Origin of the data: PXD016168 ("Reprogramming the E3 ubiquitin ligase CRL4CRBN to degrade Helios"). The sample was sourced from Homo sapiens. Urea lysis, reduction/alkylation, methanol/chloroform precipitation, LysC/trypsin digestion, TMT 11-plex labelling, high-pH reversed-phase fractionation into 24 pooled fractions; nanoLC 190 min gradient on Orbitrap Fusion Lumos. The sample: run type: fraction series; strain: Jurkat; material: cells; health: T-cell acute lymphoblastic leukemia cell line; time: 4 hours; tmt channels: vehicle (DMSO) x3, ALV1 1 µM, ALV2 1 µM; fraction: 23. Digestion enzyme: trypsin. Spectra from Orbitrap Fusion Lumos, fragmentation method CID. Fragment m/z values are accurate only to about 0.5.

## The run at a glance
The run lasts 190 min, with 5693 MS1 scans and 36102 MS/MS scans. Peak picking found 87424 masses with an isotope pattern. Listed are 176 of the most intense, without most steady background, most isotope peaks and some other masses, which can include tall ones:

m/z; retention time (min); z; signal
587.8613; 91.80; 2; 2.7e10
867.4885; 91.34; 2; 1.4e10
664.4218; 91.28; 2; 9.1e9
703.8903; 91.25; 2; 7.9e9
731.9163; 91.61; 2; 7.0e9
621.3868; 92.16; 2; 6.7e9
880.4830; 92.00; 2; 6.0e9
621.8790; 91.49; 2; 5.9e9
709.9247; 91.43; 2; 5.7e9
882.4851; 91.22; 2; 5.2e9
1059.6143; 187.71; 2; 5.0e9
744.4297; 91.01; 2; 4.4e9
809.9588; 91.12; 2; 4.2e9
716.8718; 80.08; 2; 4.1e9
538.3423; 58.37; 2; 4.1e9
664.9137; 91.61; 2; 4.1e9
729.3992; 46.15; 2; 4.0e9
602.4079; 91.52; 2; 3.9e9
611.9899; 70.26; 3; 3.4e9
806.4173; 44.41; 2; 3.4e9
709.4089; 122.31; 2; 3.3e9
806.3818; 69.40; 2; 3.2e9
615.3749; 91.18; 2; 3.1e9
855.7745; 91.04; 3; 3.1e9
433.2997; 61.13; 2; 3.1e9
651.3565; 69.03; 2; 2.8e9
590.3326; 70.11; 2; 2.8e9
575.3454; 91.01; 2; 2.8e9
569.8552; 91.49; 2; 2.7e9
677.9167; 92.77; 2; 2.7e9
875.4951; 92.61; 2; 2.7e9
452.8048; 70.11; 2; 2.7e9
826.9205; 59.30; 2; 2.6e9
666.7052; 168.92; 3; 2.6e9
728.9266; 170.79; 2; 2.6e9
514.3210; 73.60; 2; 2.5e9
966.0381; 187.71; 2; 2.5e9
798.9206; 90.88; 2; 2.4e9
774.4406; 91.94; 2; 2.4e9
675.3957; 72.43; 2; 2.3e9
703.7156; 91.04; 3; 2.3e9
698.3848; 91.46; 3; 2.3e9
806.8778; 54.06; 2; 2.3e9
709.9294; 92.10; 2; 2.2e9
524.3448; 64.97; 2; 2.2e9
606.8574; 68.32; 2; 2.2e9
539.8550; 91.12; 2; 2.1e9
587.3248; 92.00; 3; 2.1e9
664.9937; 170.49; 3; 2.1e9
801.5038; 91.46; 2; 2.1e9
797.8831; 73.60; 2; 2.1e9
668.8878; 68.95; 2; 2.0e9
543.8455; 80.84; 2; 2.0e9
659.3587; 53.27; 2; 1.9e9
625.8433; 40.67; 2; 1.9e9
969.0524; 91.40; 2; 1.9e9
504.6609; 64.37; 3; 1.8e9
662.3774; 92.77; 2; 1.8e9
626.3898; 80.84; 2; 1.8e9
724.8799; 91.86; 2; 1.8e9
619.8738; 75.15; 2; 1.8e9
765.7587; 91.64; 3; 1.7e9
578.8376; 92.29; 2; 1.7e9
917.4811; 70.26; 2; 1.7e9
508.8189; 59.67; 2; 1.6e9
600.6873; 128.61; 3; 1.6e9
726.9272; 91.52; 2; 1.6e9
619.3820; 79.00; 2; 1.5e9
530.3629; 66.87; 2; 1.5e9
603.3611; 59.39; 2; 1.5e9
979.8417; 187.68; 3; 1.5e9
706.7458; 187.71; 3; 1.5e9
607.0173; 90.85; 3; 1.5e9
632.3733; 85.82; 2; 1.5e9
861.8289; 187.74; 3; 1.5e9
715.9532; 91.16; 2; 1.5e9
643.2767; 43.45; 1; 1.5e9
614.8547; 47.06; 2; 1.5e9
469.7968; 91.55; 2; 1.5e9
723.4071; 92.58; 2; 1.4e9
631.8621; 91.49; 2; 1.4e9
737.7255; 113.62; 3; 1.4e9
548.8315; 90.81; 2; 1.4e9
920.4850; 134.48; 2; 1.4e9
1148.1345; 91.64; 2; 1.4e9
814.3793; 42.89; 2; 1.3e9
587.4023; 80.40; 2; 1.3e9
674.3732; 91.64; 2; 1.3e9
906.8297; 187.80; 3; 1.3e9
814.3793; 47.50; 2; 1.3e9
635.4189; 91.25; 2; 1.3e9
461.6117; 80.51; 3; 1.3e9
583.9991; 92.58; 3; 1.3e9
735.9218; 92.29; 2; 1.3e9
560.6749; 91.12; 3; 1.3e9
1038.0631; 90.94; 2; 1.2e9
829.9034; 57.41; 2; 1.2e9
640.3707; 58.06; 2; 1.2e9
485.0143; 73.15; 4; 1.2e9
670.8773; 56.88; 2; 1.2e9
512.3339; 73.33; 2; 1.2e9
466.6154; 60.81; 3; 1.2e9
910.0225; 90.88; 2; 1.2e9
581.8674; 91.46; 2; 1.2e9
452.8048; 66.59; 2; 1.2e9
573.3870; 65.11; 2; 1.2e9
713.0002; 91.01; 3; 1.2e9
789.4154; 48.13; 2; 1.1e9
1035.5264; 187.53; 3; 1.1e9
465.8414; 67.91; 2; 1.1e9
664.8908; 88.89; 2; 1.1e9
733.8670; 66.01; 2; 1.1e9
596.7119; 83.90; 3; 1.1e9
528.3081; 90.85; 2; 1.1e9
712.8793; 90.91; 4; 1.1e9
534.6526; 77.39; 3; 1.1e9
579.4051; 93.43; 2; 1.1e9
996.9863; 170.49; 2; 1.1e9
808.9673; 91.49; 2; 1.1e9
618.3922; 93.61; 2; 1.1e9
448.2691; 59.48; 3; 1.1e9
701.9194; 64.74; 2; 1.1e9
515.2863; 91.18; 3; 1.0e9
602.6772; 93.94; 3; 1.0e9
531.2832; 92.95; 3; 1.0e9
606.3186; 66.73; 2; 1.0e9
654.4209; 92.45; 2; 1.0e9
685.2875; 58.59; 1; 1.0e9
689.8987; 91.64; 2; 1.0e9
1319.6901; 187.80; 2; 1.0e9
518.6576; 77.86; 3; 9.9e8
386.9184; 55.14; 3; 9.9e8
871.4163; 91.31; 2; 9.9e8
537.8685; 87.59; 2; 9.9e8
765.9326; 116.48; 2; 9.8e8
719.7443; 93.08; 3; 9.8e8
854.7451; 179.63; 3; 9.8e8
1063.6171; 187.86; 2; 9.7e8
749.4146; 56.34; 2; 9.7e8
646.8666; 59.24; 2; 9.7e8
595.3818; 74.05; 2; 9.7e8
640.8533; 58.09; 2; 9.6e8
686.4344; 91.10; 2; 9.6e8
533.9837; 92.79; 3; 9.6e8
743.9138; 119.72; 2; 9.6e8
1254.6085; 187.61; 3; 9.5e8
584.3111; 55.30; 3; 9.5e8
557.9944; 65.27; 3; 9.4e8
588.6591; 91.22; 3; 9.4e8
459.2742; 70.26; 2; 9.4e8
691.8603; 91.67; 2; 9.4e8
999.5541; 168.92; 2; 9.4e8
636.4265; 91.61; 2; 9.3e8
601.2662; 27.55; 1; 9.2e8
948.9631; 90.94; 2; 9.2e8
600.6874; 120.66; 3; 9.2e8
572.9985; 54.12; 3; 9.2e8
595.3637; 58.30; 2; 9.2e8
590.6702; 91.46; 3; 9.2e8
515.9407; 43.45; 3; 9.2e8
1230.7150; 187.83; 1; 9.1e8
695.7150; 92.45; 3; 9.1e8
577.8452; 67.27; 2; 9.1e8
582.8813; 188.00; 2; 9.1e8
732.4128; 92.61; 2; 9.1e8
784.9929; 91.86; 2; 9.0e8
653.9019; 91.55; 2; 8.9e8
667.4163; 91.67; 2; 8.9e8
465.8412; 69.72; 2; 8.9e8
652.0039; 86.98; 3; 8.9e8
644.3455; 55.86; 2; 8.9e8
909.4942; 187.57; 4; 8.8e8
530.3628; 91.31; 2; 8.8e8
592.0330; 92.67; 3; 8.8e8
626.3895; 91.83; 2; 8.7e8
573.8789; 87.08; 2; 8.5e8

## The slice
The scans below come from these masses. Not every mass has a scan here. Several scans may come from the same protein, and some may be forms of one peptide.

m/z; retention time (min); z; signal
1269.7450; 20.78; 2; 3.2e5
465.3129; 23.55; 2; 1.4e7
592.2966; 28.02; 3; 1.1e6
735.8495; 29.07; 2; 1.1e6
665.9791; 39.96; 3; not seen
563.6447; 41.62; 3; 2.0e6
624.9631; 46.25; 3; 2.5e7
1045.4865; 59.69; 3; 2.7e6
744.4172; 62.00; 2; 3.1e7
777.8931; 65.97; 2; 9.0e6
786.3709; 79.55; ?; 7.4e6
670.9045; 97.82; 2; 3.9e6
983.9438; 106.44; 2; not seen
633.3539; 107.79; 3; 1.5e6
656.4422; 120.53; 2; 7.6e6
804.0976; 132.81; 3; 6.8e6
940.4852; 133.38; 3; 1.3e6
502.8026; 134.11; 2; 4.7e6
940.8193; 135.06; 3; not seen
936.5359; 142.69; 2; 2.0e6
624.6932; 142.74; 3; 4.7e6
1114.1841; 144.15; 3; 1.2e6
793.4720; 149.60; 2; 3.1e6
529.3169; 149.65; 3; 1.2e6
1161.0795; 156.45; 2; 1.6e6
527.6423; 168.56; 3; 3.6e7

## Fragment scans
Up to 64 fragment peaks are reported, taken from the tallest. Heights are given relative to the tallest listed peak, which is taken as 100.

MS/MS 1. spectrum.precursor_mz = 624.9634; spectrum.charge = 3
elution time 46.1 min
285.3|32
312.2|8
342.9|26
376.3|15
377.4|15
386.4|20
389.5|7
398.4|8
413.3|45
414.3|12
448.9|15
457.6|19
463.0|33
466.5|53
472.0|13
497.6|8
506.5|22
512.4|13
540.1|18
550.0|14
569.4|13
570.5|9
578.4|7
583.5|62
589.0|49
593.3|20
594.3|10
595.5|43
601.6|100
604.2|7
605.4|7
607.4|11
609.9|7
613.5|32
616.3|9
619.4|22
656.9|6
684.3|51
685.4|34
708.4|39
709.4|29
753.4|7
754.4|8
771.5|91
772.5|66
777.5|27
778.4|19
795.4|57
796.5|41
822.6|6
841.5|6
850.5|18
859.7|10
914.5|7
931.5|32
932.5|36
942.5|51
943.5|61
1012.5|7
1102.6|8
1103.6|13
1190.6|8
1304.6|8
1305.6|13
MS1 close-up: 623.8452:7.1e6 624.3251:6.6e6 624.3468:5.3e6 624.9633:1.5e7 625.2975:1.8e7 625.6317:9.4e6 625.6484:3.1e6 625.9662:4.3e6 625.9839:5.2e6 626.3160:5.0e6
Matched peaks: y5^2 (285.3); y2 (312.2); y6^2 (342.9); y7^2 (386.4); y10^3 (389.5); b5^2 (398.4); y3 (413.3); y3 M+1 (414.3); y8^2 (466.5); b6^2 (472.0); y4 (512.4); y9^2 (540.1); y5 (569.4); y10^2 (583.5); b3 (593.3); b3 M+1 (594.3); b8^2 (595.5); p-H2O^3 (619.4); y6 (684.3); b4 (708.4); y7-H2O (753.4); y7-NH3 (754.4); y7 (771.5); b5-H2O (777.5); b5 (795.4); y8 (931.5); b6 (942.5); b7 (1102.6); b9 (1304.6)
Ranking:
#1 (tmt)-VTYDSFC(cam)SN(deam)GVTHR, probability 98%
From: Integrin beta-2 (ITGB2, P05107)

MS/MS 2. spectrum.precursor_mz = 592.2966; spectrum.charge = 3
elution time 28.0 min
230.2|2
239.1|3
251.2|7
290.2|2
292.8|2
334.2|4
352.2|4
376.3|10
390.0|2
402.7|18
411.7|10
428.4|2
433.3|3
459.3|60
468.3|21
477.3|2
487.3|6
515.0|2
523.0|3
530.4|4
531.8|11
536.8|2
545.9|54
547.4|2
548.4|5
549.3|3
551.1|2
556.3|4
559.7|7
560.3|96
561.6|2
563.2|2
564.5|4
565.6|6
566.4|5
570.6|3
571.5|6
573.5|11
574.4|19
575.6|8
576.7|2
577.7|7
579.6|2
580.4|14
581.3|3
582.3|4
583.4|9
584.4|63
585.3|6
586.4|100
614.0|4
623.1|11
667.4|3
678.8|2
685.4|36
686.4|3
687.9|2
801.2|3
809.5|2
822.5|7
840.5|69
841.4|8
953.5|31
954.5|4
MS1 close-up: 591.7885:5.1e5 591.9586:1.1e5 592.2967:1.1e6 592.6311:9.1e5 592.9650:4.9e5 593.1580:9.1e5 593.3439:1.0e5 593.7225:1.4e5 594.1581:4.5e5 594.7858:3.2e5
Matched peaks: y8-H2O^2 (402.7); y8^2 (411.7); y9^2 (468.3); y5 (487.3); b7^2 (545.9); b3-H2O (547.4); y6 (584.4); y6 M+1 (585.3); p-H2O^3 (586.4); y7 (685.4); y7 M+1 (686.4); y8 (822.5); b5 (840.5); b5 M+1 (841.4); b6 (953.5); b6 M+1 (954.5)
Ranking:
#1 (tmt)-TAYC(cam)DIHTPPGSAR, probability 99%
From: Peregrin (BRPF1, P55201)

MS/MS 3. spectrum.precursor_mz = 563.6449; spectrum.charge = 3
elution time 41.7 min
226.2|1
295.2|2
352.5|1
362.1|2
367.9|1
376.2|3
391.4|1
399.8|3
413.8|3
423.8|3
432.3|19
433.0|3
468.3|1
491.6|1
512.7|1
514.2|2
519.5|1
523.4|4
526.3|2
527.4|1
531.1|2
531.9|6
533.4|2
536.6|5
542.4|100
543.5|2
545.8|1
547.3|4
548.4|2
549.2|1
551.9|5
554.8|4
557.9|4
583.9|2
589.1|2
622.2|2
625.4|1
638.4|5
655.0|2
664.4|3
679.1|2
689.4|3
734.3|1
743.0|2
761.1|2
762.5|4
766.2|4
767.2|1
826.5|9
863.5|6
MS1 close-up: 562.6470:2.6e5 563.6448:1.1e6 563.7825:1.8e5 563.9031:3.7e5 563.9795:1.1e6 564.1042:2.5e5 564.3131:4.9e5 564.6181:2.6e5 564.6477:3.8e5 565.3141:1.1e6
Matched peaks: y1 (376.2); b5^2 (413.8); y5^2 (432.3); y2 (523.4); b7^2 (526.3); b3 (542.4); b3 M+1 (543.5); y3 (638.4); b4 (689.4); b5 (826.5); y5 (863.5)
Ranking:
#1 (tmt)-VVNM(ox)HPQDFK(tmt), probability 99%
From: Dimethyladenosine transferase 2, mitochondrial (TFB2M, Q9H5Q4)

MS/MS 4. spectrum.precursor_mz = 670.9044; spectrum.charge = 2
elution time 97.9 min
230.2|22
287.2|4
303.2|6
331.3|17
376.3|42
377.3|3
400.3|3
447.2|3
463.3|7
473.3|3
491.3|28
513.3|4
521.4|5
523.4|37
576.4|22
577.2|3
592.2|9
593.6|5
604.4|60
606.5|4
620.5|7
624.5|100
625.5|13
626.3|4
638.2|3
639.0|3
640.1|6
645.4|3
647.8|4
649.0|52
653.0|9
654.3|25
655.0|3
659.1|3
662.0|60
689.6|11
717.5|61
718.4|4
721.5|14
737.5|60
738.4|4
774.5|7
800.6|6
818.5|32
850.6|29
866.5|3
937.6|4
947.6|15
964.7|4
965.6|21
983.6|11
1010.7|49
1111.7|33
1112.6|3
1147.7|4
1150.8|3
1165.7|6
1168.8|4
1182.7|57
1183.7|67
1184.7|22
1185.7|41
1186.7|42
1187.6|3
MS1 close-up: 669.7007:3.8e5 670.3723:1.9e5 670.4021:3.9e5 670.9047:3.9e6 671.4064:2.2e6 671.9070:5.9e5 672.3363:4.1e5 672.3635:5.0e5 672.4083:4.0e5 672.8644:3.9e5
Matched peaks: a1 (303.2); b1 (331.3); y1 (376.3); y1 M+1 (377.3); a2 (463.3); b2-H2O (473.3); b2 (491.3); y2 (523.4); a3 (576.4); b3 (604.4); y3-H2O (606.5); y3 (624.5); y3 M+1 (625.5); p-H2O^2 (662.0); a4 (689.6); b4 (717.5); b4 M+1 (718.4); y4 (737.5); y4 M+1 (738.4); b5-H2O (800.6); b5 (818.5); y5 (850.6); a6 (937.6); b6-H2O (947.6); b6 (965.6); y6 (1010.7)
Ranking:
#1 (tmt)-TC(cam)LITFK(tmt), probability 99%
From: Lysophosphatidylcholine acyltransferase 1 (LPCAT1, Q8NF37)

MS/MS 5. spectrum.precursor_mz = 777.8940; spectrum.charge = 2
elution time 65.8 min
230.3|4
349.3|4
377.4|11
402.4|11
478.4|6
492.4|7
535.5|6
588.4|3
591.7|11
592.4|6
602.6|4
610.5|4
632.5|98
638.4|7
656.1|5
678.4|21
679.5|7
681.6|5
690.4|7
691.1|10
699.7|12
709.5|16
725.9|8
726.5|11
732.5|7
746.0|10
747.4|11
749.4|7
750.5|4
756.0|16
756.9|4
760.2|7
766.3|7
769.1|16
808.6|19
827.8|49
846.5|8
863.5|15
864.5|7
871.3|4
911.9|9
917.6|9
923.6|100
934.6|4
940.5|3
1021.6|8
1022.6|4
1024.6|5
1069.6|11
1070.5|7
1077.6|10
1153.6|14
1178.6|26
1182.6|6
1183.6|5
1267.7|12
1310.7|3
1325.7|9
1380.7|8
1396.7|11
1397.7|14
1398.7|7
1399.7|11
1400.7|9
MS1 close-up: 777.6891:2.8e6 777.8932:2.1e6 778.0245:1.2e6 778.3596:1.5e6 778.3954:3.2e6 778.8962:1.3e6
Matched peaks: a1 (349.3); b1 (377.4); y3 (402.4); b2 (478.4); a3 (610.5); y5 (632.5); b3 (638.4); a4 (681.6); b4 (709.5); y6 (747.4); p-H2O^2 (769.1); b5 (808.6); y7 (846.5); y8 (917.6); b6 (923.6); b7 (1024.6); y9 (1077.6); b8 (1153.6); y10 (1178.6); b9 (1267.7); b10 (1380.7)
Ranking:
#1 (tmt)-FTC(cam)AVDTENIR, probability 99%
From: Guanine nucleotide-binding protein G(s) subunit alpha isoforms short (GNAS, P63092) (or a close relative)

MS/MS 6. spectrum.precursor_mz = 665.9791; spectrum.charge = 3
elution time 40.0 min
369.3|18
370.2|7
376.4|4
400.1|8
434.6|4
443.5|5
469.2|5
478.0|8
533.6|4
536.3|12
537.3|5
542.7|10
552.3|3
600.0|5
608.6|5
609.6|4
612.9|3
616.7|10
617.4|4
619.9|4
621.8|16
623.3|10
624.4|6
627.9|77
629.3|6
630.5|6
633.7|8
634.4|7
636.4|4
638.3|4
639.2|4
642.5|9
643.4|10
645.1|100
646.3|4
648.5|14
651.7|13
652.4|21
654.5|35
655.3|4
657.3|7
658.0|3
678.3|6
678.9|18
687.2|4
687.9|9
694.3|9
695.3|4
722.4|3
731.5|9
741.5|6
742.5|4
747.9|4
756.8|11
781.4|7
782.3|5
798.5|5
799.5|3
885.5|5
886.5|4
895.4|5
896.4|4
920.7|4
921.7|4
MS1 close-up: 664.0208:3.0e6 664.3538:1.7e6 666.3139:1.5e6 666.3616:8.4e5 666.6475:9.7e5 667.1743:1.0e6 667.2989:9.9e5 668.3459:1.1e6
Matched peaks: y3 (369.3); y3 M+1 (370.2); b8-H2O^2 (478.0); y4 (536.3); y4 M+1 (537.3); y5 (623.3); y12^2 (627.9); y6 (694.3); y6 M+1 (695.3); b5 (741.5); y7 (781.4); b6 (798.5); b7 (885.5); y8 (895.4)
Ranking:
#1 (tmt)-ATPELGSSENSASS(ph)PPR, probability 95%
From: Fanconi anemia group J protein (BRIP1, Q9BX63)

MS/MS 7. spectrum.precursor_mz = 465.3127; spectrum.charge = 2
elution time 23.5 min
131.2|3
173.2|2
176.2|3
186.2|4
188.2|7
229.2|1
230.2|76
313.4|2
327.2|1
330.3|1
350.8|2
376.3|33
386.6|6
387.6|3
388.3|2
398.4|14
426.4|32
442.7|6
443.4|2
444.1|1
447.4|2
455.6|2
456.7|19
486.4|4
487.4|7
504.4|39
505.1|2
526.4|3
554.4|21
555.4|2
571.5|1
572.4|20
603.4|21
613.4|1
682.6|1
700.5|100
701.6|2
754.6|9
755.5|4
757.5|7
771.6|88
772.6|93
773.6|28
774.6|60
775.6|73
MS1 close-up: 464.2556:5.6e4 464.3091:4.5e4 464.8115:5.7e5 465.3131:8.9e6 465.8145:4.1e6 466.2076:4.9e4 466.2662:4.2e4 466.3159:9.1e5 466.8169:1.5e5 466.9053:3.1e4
Matched peaks: nothing assigned
Ranking: none found

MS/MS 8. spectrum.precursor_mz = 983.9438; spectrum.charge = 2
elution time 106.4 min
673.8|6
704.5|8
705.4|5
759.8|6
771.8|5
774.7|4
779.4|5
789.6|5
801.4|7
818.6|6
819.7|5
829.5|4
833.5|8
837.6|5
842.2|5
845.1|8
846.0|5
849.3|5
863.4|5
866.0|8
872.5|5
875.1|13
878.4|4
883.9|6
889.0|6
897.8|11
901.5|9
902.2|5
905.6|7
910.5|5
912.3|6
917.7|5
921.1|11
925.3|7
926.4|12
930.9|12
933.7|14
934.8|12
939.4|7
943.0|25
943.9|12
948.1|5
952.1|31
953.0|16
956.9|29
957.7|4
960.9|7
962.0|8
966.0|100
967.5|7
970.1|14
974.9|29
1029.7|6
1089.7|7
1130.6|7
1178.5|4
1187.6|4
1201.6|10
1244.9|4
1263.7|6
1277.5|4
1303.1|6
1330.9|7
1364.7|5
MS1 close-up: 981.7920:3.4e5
Matched peaks: nothing assigned
Ranking: none found

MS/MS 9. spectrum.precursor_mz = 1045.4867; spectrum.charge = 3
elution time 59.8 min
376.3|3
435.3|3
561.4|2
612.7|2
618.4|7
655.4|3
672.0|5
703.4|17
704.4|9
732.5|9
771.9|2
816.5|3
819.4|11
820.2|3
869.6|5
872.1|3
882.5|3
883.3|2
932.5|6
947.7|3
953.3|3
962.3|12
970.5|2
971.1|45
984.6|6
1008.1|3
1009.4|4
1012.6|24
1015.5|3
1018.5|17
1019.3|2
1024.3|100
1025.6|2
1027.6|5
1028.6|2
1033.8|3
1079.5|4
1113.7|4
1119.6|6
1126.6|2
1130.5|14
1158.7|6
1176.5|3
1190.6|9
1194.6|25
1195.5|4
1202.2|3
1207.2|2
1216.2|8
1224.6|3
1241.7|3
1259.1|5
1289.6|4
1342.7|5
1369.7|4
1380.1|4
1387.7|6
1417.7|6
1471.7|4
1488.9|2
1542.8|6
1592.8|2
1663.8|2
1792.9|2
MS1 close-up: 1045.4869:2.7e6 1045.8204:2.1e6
Matched peaks: y1 (376.3); y6^2 (435.3); y3 (561.4); y4 (618.4); y10^2 (672.0); y5 (732.5); y12^2 (771.9); b6 (819.4); b6 M+1 (820.2); y6 (869.6); y14^2 (872.1); b7 (932.5); b16^2 (947.7); y16-H2O^2 (962.3); y16^2 (971.1); y7 (984.6); b8 (1079.5); y8 (1113.7); y19^2 (1158.7); b9-H2O (1176.5); b9 (1194.6); b9 M+1 (1195.5); b20^2 (1202.2); y20-H2O^2 (1207.2); y20^2 (1216.2); y9-NH3 (1224.6); y9 (1241.7); b21^2 (1259.1); y10 (1342.7); b24^2 (1380.1); y11 (1471.7); y12 (1542.8); b13 (1592.8); b14 (1663.8); b15 (1792.9)
Ranking:
#1 (tmt)-GC(cam)AADDIM(ox)DPTSLAETQEDHNGGQK(tmt), probability 99%
From: Integrin beta-2 (ITGB2, P05107)

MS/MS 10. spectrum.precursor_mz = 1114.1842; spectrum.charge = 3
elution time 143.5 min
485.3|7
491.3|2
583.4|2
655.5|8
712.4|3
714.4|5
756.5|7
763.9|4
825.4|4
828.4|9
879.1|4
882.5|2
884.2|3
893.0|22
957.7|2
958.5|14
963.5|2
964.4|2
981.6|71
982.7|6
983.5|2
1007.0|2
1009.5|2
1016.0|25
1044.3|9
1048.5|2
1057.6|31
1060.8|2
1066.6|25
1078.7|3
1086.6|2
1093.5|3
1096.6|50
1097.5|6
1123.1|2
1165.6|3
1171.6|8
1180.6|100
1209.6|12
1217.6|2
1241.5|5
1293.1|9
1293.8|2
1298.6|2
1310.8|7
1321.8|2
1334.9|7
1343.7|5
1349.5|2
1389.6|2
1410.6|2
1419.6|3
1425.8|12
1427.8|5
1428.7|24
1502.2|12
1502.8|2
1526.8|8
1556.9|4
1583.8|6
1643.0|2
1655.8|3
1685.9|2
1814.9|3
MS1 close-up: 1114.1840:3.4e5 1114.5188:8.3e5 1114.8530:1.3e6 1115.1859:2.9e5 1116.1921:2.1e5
Matched peaks: y3 (485.3); b3 (583.4); y5 (655.5); b4 (712.4); b11^2 (714.4); y6 (756.5); b12^2 (763.9); b5 (825.4); b13^2 (828.4); b6 (882.5); b14^2 (893.0); y16^2 (957.7); b15^2 (958.5); y8 (981.6); y8 M+1 (982.7); b16-H2O^2 (1007.0); b16^2 (1016.0); b17-H2O^2 (1057.6); b17^2 (1066.6); y9-H2O (1078.7); y9 (1096.6); y9 M+1 (1097.5); b18^2 (1123.1); b19-H2O^2 (1171.6); b19^2 (1180.6); y10 (1209.6); b9 (1241.5); b21^2 (1293.1); y11 (1310.8); b22^2 (1343.7); y12 (1425.8); b11 (1427.8); b24^2 (1428.7); b25^2 (1502.2); b12 (1526.8); y13 (1556.9); b26^2 (1583.8); b13 (1655.8); y14 (1685.9); y15 (1814.9)
Ranking:
#1 (tmt)-HSEELGTEEGEVEEMDTLDPQTGLFYR, probability 99%
From: BRCA2-interacting transcriptional repressor EMSY (EMSY, Q7Z589)

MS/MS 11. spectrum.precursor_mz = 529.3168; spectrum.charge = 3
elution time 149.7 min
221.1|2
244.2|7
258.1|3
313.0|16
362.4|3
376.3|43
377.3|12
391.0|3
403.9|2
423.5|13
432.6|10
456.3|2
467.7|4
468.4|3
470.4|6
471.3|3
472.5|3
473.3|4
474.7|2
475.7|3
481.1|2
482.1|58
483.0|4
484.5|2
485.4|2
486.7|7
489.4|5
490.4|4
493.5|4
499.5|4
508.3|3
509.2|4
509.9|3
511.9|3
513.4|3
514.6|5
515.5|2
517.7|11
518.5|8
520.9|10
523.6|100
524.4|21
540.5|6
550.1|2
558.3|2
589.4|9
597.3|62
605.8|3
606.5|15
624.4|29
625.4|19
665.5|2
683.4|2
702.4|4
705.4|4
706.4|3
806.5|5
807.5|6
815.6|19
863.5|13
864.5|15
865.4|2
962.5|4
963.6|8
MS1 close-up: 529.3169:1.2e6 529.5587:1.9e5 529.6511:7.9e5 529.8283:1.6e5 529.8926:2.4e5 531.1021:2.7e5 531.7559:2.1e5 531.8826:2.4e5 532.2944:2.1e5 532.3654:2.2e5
Matched peaks: y3^2 (313.0); y1 (376.3); y1 M+1 (377.3); b6-H2O^2 (423.5); b6^2 or y6-H2O^2 (432.6); b7^2 (482.1); b9-H2O^2 (597.3); y3 (624.4); b5 (806.5); b6 (863.5); y6-NH3 (864.5); y6-NH3 M+1 (865.4); b7 (962.5)
Ranking:
#1 (tmt)-QLSFTGVTFK(tmt), probability 99%
From: Protein strawberry notch homolog 1 (SBNO1, A3KN83)

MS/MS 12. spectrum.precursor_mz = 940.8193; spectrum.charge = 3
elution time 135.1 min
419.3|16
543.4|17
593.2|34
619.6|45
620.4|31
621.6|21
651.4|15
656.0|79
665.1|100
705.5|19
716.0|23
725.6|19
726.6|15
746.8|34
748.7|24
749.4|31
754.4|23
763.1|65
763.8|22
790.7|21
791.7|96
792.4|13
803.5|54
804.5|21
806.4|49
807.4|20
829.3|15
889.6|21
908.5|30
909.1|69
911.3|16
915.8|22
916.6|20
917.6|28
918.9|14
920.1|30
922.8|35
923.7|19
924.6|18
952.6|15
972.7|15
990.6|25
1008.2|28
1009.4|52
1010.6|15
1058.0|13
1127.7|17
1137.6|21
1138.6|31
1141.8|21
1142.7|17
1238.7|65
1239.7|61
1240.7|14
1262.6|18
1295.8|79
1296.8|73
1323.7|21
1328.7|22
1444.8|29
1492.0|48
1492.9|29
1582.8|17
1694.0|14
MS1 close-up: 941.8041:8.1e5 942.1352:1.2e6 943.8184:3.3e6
Matched peaks: y5 (593.2); b11^2 (665.1); y14^2 (746.8); y22^3 (749.4); b13^2 (763.1); b14^2 (791.7); y23^3 (792.4); y7 (803.5); y7 M+1 (804.5); b5 (806.4); b5 M+1 (807.4); y18^2 (915.8); y8 (916.6); b17^2 (952.6); b7 (990.6); b18^2 (1009.4); b8 (1127.7); y10 (1141.8); y10 M+1 (1142.7); y11 (1238.7); y11 M+1 (1239.7); y12 (1295.8); y12 M+1 (1296.8); b11 (1328.7); y14 (1492.0); y14 M+1 (1492.9)
Ranking:
#1 (tmt)-ESQMTPSHGGSPVGPPQLPIMSSLR isolated at M+1, probability 95%
From: Peregrin (BRPF1, P55201)

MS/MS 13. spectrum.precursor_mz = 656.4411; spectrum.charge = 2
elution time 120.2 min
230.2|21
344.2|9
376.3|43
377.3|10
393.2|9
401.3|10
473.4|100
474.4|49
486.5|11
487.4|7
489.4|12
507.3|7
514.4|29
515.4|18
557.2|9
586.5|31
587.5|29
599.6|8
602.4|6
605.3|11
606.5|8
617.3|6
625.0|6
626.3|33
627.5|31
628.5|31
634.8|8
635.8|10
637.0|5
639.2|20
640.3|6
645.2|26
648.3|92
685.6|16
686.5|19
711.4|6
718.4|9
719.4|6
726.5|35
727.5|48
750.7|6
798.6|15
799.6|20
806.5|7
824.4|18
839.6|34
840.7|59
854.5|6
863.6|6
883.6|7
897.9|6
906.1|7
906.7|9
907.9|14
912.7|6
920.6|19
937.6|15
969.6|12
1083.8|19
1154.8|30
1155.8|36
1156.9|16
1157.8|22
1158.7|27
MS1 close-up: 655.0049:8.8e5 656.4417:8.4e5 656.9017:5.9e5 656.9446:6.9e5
Matched peaks: b1 (344.2); y1 (376.3); y1 M+1 (377.3); b2 (401.3); y2 (473.4); a3 (486.5); b3 (514.4); y3 (586.5); y4 (685.6); b5 (726.5); y5 (798.6); b6 (839.6)
Ranking:
#1 (tmt)-NGLLVLPK(tmt), probability 99%
From: Fanconi anemia group J protein (BRIP1, Q9BX63)

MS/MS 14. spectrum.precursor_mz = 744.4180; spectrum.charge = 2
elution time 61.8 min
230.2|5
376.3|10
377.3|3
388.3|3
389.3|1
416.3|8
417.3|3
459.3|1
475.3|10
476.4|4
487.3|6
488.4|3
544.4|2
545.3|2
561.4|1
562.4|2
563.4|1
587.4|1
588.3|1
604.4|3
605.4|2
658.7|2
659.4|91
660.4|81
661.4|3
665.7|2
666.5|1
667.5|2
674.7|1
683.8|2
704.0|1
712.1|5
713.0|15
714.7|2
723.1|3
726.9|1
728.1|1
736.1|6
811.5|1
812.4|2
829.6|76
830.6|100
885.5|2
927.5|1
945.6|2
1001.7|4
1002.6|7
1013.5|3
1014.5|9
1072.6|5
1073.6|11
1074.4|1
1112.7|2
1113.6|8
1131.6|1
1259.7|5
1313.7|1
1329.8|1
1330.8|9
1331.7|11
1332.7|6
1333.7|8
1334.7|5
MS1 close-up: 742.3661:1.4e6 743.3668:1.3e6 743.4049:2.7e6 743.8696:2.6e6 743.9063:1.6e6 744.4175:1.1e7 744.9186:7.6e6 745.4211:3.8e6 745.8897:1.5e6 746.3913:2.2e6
Matched peaks: y1 (376.3); y1 M+1 (377.3); a1 (388.3); b1 (416.3); b1 M+1 (417.3); y2 (475.3); y2 M+1 (476.4); b2 (487.3); b3 (544.4); y3 (604.4); b4 (659.4); y5 (829.6); y7 (1001.7); b7 (1013.5); y8 (1072.6); b8 (1112.7)
Ranking:
#1 (tmt)-WAGDPQEVK(tmt), probability 99%
From: 2-5A-dependent ribonuclease (RNASEL, Q05823)

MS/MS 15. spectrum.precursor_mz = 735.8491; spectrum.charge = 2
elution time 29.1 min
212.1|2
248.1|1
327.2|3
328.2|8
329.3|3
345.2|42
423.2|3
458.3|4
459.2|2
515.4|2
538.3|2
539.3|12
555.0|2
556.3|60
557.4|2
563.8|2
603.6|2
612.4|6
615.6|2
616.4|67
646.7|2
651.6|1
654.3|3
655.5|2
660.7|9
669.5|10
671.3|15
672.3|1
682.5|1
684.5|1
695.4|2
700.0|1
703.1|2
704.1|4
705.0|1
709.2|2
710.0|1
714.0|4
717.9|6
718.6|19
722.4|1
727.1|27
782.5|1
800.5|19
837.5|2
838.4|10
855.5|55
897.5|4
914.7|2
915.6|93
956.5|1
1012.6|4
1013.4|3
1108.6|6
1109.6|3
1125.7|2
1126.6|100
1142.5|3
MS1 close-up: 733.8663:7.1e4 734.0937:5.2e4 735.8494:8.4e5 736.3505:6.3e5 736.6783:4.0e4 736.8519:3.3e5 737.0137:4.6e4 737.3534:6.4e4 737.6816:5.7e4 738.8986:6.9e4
Matched peaks: y2 (248.1); y3-H2O (327.2); y3-NH3 (328.2); b1 (329.3); y3 (345.2); b2 (458.3); y4 (459.2); y5-NH3 (539.3); y5 (556.3); y5 M+1 (557.4); b4 (616.4); y6-NH3 (654.3); y6 (671.3); y6 M+1 (672.3); p-H2O^2 (727.1); b6 (800.5); y8-NH3 (838.4); y8 (855.5); b7-H2O (897.5); b7 (915.6); b8 (1012.6); b9-H2O (1108.6); b9 (1126.6); y11 (1142.5)
Ranking:
#1 (tmt)-VEGTPSDPNPND, probability 99%
From: Mannose-1-phosphate guanylyltransferase regulatory subunit alpha (GMPPA, Q96IJ6)

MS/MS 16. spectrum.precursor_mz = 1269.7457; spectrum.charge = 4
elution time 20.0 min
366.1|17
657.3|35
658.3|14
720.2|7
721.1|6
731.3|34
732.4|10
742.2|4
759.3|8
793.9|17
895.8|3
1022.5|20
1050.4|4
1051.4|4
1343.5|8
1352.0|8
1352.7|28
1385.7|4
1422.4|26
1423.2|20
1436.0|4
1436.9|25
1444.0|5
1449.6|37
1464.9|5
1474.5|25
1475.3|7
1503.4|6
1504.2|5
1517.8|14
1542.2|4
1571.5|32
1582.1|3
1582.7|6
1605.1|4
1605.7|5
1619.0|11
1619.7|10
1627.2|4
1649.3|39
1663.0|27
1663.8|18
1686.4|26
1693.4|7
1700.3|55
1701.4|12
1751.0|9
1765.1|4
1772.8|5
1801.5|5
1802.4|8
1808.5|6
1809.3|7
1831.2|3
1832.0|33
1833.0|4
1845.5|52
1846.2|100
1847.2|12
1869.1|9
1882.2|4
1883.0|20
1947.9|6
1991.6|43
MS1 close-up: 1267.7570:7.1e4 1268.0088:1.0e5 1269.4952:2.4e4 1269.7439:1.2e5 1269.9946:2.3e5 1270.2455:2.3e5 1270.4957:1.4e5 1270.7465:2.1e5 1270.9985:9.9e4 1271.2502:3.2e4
Matched peaks: nothing assigned
Ranking: unknown

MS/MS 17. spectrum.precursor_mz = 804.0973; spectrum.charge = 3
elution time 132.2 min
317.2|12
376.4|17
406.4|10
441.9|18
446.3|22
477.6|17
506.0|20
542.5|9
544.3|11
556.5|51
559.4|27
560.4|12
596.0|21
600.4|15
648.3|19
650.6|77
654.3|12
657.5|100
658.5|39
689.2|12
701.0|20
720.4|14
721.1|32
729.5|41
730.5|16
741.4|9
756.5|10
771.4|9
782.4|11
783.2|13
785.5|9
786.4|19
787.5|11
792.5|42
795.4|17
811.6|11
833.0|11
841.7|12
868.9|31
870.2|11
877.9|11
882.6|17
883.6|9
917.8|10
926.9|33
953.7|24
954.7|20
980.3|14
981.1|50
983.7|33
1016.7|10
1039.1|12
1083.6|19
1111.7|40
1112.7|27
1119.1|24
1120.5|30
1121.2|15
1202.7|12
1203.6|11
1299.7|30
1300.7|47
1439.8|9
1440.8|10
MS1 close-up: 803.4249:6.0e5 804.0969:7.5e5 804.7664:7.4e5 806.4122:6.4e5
Matched peaks: y3 or b1 (317.2); y4 (446.3); b4 (544.3); b11^2 (556.5); y5 (559.4); y5 M+1 (560.4); b12-H2O^2 (596.0); y13^2 (650.6); b5 (657.5); b5 M+1 (658.5); b14-H2O^2 (689.2); y14^2 (701.0); y7 (729.5); y7 M+1 (730.5); b15^2 (741.4); b7 (811.6); b17^2 (841.7); b18^2 (870.2); b8 (882.6); b8 M+1 (883.6); b19-H2O^2 (917.8); b19^2 (926.9); b9 (953.7); y10 (1016.7); b11 (1111.7); b11 M+1 (1112.7); y12 (1202.7); y12 M+1 (1203.6); y13 (1299.7); y15-H2O (1439.8)
Ranking:
#1 (tmt)-SGVALPGAAGTPADSEAGLLEAAR, probability 99%
From: Inactive phospholipase C-like protein 1 (PLCL1, Q15111)

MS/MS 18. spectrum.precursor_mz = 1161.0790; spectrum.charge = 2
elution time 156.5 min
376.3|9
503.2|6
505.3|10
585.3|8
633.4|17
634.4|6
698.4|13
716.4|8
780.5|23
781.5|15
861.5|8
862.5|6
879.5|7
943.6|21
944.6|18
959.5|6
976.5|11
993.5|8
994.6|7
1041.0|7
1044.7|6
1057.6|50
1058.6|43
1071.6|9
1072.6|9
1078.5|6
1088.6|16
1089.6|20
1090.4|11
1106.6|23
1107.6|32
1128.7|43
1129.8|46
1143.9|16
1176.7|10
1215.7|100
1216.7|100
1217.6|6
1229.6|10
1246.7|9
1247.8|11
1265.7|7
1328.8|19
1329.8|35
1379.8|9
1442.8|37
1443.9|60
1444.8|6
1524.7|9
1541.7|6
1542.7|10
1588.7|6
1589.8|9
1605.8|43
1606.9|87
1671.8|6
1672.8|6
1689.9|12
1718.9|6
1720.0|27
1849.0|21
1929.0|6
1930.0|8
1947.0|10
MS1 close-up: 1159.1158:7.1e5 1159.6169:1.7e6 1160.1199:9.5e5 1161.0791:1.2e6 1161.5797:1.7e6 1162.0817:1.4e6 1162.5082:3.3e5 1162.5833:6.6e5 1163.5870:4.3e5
Matched peaks: y1 (376.3); y2 (505.3); b6-H2O (585.3); y3 (633.4); y3 M+1 (634.4); b7-H2O (698.4); b7 (716.4); y4 (780.5); y4 M+1 (781.5); b8-H2O (861.5); b8 (879.5); y5 (943.6); b9-NH3 (976.5); b9 (993.5); y6 (1057.6); b10-H2O (1088.6); b10-NH3 (1089.6); b10-NH3 M+1 (1090.4); b10 (1106.6); y7 (1128.7); b11-NH3 (1176.7); y8 (1215.7); b12-H2O (1246.7); y9 (1328.8); y10 (1442.8); b14-NH3 (1524.7); b14 (1541.7); y11-NH3 (1588.7); y11 (1605.8); b15-NH3 (1671.8); b15-NH3 M+1 (1672.8); y12 (1718.9); y14-NH3 (1930.0); y14 (1947.0)
Ranking:
#1 TDGTVEIYNLSANYFQEK(tmt), probability 99%
From: U3 small nucleolar RNA-associated protein 4 homolog (UTP4, Q969X6)

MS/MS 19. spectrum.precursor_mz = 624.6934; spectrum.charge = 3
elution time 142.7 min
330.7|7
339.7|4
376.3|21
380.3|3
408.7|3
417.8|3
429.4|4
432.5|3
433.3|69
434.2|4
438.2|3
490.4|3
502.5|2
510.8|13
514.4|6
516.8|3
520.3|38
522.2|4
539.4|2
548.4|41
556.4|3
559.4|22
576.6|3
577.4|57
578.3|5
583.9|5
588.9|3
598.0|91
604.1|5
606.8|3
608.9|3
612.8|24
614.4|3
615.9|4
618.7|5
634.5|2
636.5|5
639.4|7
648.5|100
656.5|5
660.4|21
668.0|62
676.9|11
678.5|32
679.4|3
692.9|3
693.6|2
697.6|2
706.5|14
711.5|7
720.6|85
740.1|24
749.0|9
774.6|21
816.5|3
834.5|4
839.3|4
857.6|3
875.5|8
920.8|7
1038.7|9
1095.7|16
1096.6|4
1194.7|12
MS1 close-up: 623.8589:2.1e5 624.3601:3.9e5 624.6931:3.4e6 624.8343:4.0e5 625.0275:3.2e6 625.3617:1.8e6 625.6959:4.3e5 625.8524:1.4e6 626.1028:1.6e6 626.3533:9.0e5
Matched peaks: y1 (376.3); y7^2 (417.8); y2 (433.3); y2 M+1 (434.2); b7-H2O^2 (510.8); b3 (514.4); y3 (520.3); b8^2 (548.4); y4-H2O (559.4); y4 (577.4); y4 M+1 (578.3); b9-H2O^2 (588.9); b9^2 (598.0); b10-H2O^2 (639.4); b10^2 (648.5); y5-H2O (660.4); b11-H2O^2 (668.0); b11^2 (676.9); y5 (678.5); y5 M+1 (679.4); b12^2 (720.6); b13-H2O^2 (740.1); b13^2 (749.0); b5 (774.6); y7-H2O (816.5); y7 (834.5); b6-H2O (857.6); b6 (875.5); b7 (1038.7); b8 (1095.7); b8 M+1 (1096.6); b9 (1194.7)
Ranking:
#1 (tmt)-NGLLFTYGVTGSGK(tmt), probability 99%
From: Kinesin-like protein KIF23 (KIF23, Q02241)

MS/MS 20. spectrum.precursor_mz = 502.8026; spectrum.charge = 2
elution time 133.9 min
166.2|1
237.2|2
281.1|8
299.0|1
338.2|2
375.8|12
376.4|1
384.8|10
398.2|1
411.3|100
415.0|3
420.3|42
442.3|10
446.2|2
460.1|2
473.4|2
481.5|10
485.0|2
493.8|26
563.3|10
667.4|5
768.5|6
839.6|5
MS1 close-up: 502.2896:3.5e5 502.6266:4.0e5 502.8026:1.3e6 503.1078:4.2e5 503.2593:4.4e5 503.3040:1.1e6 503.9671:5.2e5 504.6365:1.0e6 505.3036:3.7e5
Matched peaks: y1 (166.2); y2 (237.2); y3 (338.2); b2 (442.3); p-H2O^2 (493.8); y5 (563.3); b4 (667.4); b5 (768.5); b6 (839.6)
Ranking:
#1 (tmt)-LVPQTAF, probability 98%
From: BRCA2-interacting transcriptional repressor EMSY (EMSY, Q7Z589)

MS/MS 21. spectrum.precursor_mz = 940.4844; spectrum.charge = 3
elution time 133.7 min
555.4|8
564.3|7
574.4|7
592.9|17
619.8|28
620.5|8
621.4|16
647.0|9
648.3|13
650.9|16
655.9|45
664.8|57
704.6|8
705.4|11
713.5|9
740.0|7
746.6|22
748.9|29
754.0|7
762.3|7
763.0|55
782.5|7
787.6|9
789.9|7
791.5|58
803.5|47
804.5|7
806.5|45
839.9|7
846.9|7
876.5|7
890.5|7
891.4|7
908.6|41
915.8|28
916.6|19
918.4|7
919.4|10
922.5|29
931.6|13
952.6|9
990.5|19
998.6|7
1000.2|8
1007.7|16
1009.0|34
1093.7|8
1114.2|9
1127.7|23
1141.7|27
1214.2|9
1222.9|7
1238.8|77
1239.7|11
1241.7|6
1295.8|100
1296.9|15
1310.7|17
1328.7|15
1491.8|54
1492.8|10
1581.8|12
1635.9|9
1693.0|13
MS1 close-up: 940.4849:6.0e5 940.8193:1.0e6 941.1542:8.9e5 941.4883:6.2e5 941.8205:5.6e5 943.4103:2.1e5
Matched peaks: b8^2 (564.3); b3 (574.4); b9^2 (592.9); y11^2 (619.8); b10^2 (621.4); y12^2 (648.3); b11^2 (664.8); b12-H2O^2 (704.6); b4 (705.4); b12^2 (713.5); y14^2 (746.6); b13-H2O^2 (754.0); b13^2 (763.0); b14-H2O^2 (782.5); y15^2 (789.9); b14^2 (791.5); y7 (803.5); y7 M+1 (804.5); b5 (806.5); b15^2 (839.9); y18^2 (915.8); y8 (916.6); b17^2 (952.6); b7 (990.5); y20-H2O^2 (998.6); b18-H2O^2 (1000.2); y20^2 (1007.7); b18^2 (1009.0); b20^2 (1114.2); b8 (1127.7); y10 (1141.7); b22-H2O^2 (1214.2); y11 (1238.8); y11 M+1 (1239.7); b10 (1241.7); y12 (1295.8); y12 M+1 (1296.9); b11-H2O (1310.7); b11 (1328.7); y14 (1491.8); y14 M+1 (1492.8); b14 (1581.8); y16 (1635.9); y17 (1693.0)
Ranking:
#1 (tmt)-ESQMTPSHGGSPVGPPQLPIMSSLR, probability 99%
From: Peregrin (BRPF1, P55201)

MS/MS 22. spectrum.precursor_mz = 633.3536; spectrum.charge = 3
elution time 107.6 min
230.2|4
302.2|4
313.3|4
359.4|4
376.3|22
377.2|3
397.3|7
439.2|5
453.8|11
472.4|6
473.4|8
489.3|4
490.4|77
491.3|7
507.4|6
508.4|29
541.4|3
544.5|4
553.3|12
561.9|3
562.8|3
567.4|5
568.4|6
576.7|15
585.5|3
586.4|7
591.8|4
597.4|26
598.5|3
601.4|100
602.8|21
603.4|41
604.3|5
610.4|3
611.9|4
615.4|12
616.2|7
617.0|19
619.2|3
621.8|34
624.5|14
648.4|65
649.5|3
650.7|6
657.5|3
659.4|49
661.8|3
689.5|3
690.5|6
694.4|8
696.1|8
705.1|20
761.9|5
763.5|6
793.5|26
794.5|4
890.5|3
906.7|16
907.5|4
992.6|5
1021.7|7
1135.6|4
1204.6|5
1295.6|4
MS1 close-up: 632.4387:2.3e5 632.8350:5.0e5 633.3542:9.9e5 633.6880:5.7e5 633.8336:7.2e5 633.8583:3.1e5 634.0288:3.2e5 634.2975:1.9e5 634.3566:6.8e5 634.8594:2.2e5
Matched peaks: y1-NH3 (359.4); y1 (376.3); y1 M+1 (377.2); b6^2 (453.8); y2-H2O (472.4); y2-NH3 (473.4); y2 (490.4); y2 M+1 (491.3); y7^2 or a3 (553.3); b8^2 (568.4); y3-H2O (585.5); y3-NH3 (586.4); y8^2 (602.8); y3 (603.4); y3 M+1 (604.3); b9^2 (648.4); y9^2 (659.4); b4 (694.4); b10-H2O^2 (696.1); b10^2 (705.1); b11^2 (761.9); y4 (763.5); b5 (793.5); b5 M+1 (794.5); b6 (906.7); b6 M+1 (907.5); y6 (992.6); b7 (1021.7); b8 (1135.6); y8 (1204.6); b9 (1295.6)
Ranking:
#1 (tmt)-TYSLVLDNC(cam)INK(tmt), probability 99%
From: E3 ubiquitin-protein ligase RNF8 (RNF8, O76064)

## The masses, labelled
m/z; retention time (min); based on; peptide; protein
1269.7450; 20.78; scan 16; no label; -
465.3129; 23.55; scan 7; no label; -
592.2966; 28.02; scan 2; (tmt)-TAYC(cam)DIHTPPGSAR; BRPF1
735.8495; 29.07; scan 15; (tmt)-VEGTPSDPNPND; GMPPA
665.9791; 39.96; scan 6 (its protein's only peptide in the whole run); (tmt)-ATPELGSSENSASS(ph)PPR; BRIP1 (rests on one peptide)
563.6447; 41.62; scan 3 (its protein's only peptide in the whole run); (tmt)-VVNM(ox)HPQDFK(tmt); TFB2M (rests on one peptide)
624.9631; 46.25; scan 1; (tmt)-VTYDSFC(cam)SN(deam)GVTHR; ITGB2
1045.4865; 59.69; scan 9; (tmt)-GC(cam)AADDIM(ox)DPTSLAETQEDHNGGQK(tmt); ITGB2
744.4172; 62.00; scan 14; (tmt)-WAGDPQEVK(tmt); RNASEL
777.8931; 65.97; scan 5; (tmt)-FTC(cam)AVDTENIR; GNAS (or a close relative)
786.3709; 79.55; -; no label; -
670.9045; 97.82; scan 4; (tmt)-TC(cam)LITFK(tmt); LPCAT1
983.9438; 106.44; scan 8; no label; -
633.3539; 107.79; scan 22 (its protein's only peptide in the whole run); (tmt)-TYSLVLDNC(cam)INK(tmt); RNF8 (rests on one peptide)
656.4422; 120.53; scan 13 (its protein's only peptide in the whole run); (tmt)-NGLLVLPK(tmt); BRIP1 (rests on one peptide)
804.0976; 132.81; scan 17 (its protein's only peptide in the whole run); (tmt)-SGVALPGAAGTPADSEAGLLEAAR; PLCL1 (rests on one peptide)
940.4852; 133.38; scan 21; (tmt)-ESQMTPSHGGSPVGPPQLPIMSSLR; BRPF1
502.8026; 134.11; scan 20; (tmt)-LVPQTAF; EMSY
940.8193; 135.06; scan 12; (tmt)-ESQMTPSHGGSPVGPPQLPIMSSLR isolated at M+1; BRPF1
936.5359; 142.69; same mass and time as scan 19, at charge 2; (tmt)-NGLLFTYGVTGSGK(tmt); KIF23
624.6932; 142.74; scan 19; (tmt)-NGLLFTYGVTGSGK(tmt); KIF23
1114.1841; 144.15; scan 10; (tmt)-HSEELGTEEGEVEEMDTLDPQTGLFYR; EMSY
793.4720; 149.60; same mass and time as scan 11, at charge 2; (tmt)-QLSFTGVTFK(tmt); SBNO1
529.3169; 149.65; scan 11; (tmt)-QLSFTGVTFK(tmt); SBNO1
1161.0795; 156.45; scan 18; TDGTVEIYNLSANYFQEK(tmt); UTP4
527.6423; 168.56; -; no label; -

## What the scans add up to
- Scans 1 and 9: 2 peptides of Integrin beta-2 (ITGB2, P05107). These scans cover residues 72-96 and 380-393 of its 769 residues.
- Scans 2, 12 and 21: 2 peptides of Peregrin (BRPF1, P55201). These scans cover residues 441-454 and 916-940 of its 1214 residues.
- Scans 6 and 13: 2 peptides of Fanconi anemia group J protein (BRIP1, Q9BX63). These scans cover residues 568-575 and 1019-1035 of its 1249 residues.
- Scans 10 and 20: 2 peptides of BRCA2-interacting transcriptional repressor EMSY (EMSY, Q7Z589). These scans cover residues 106-112 and 914-940 of its 1322 residues.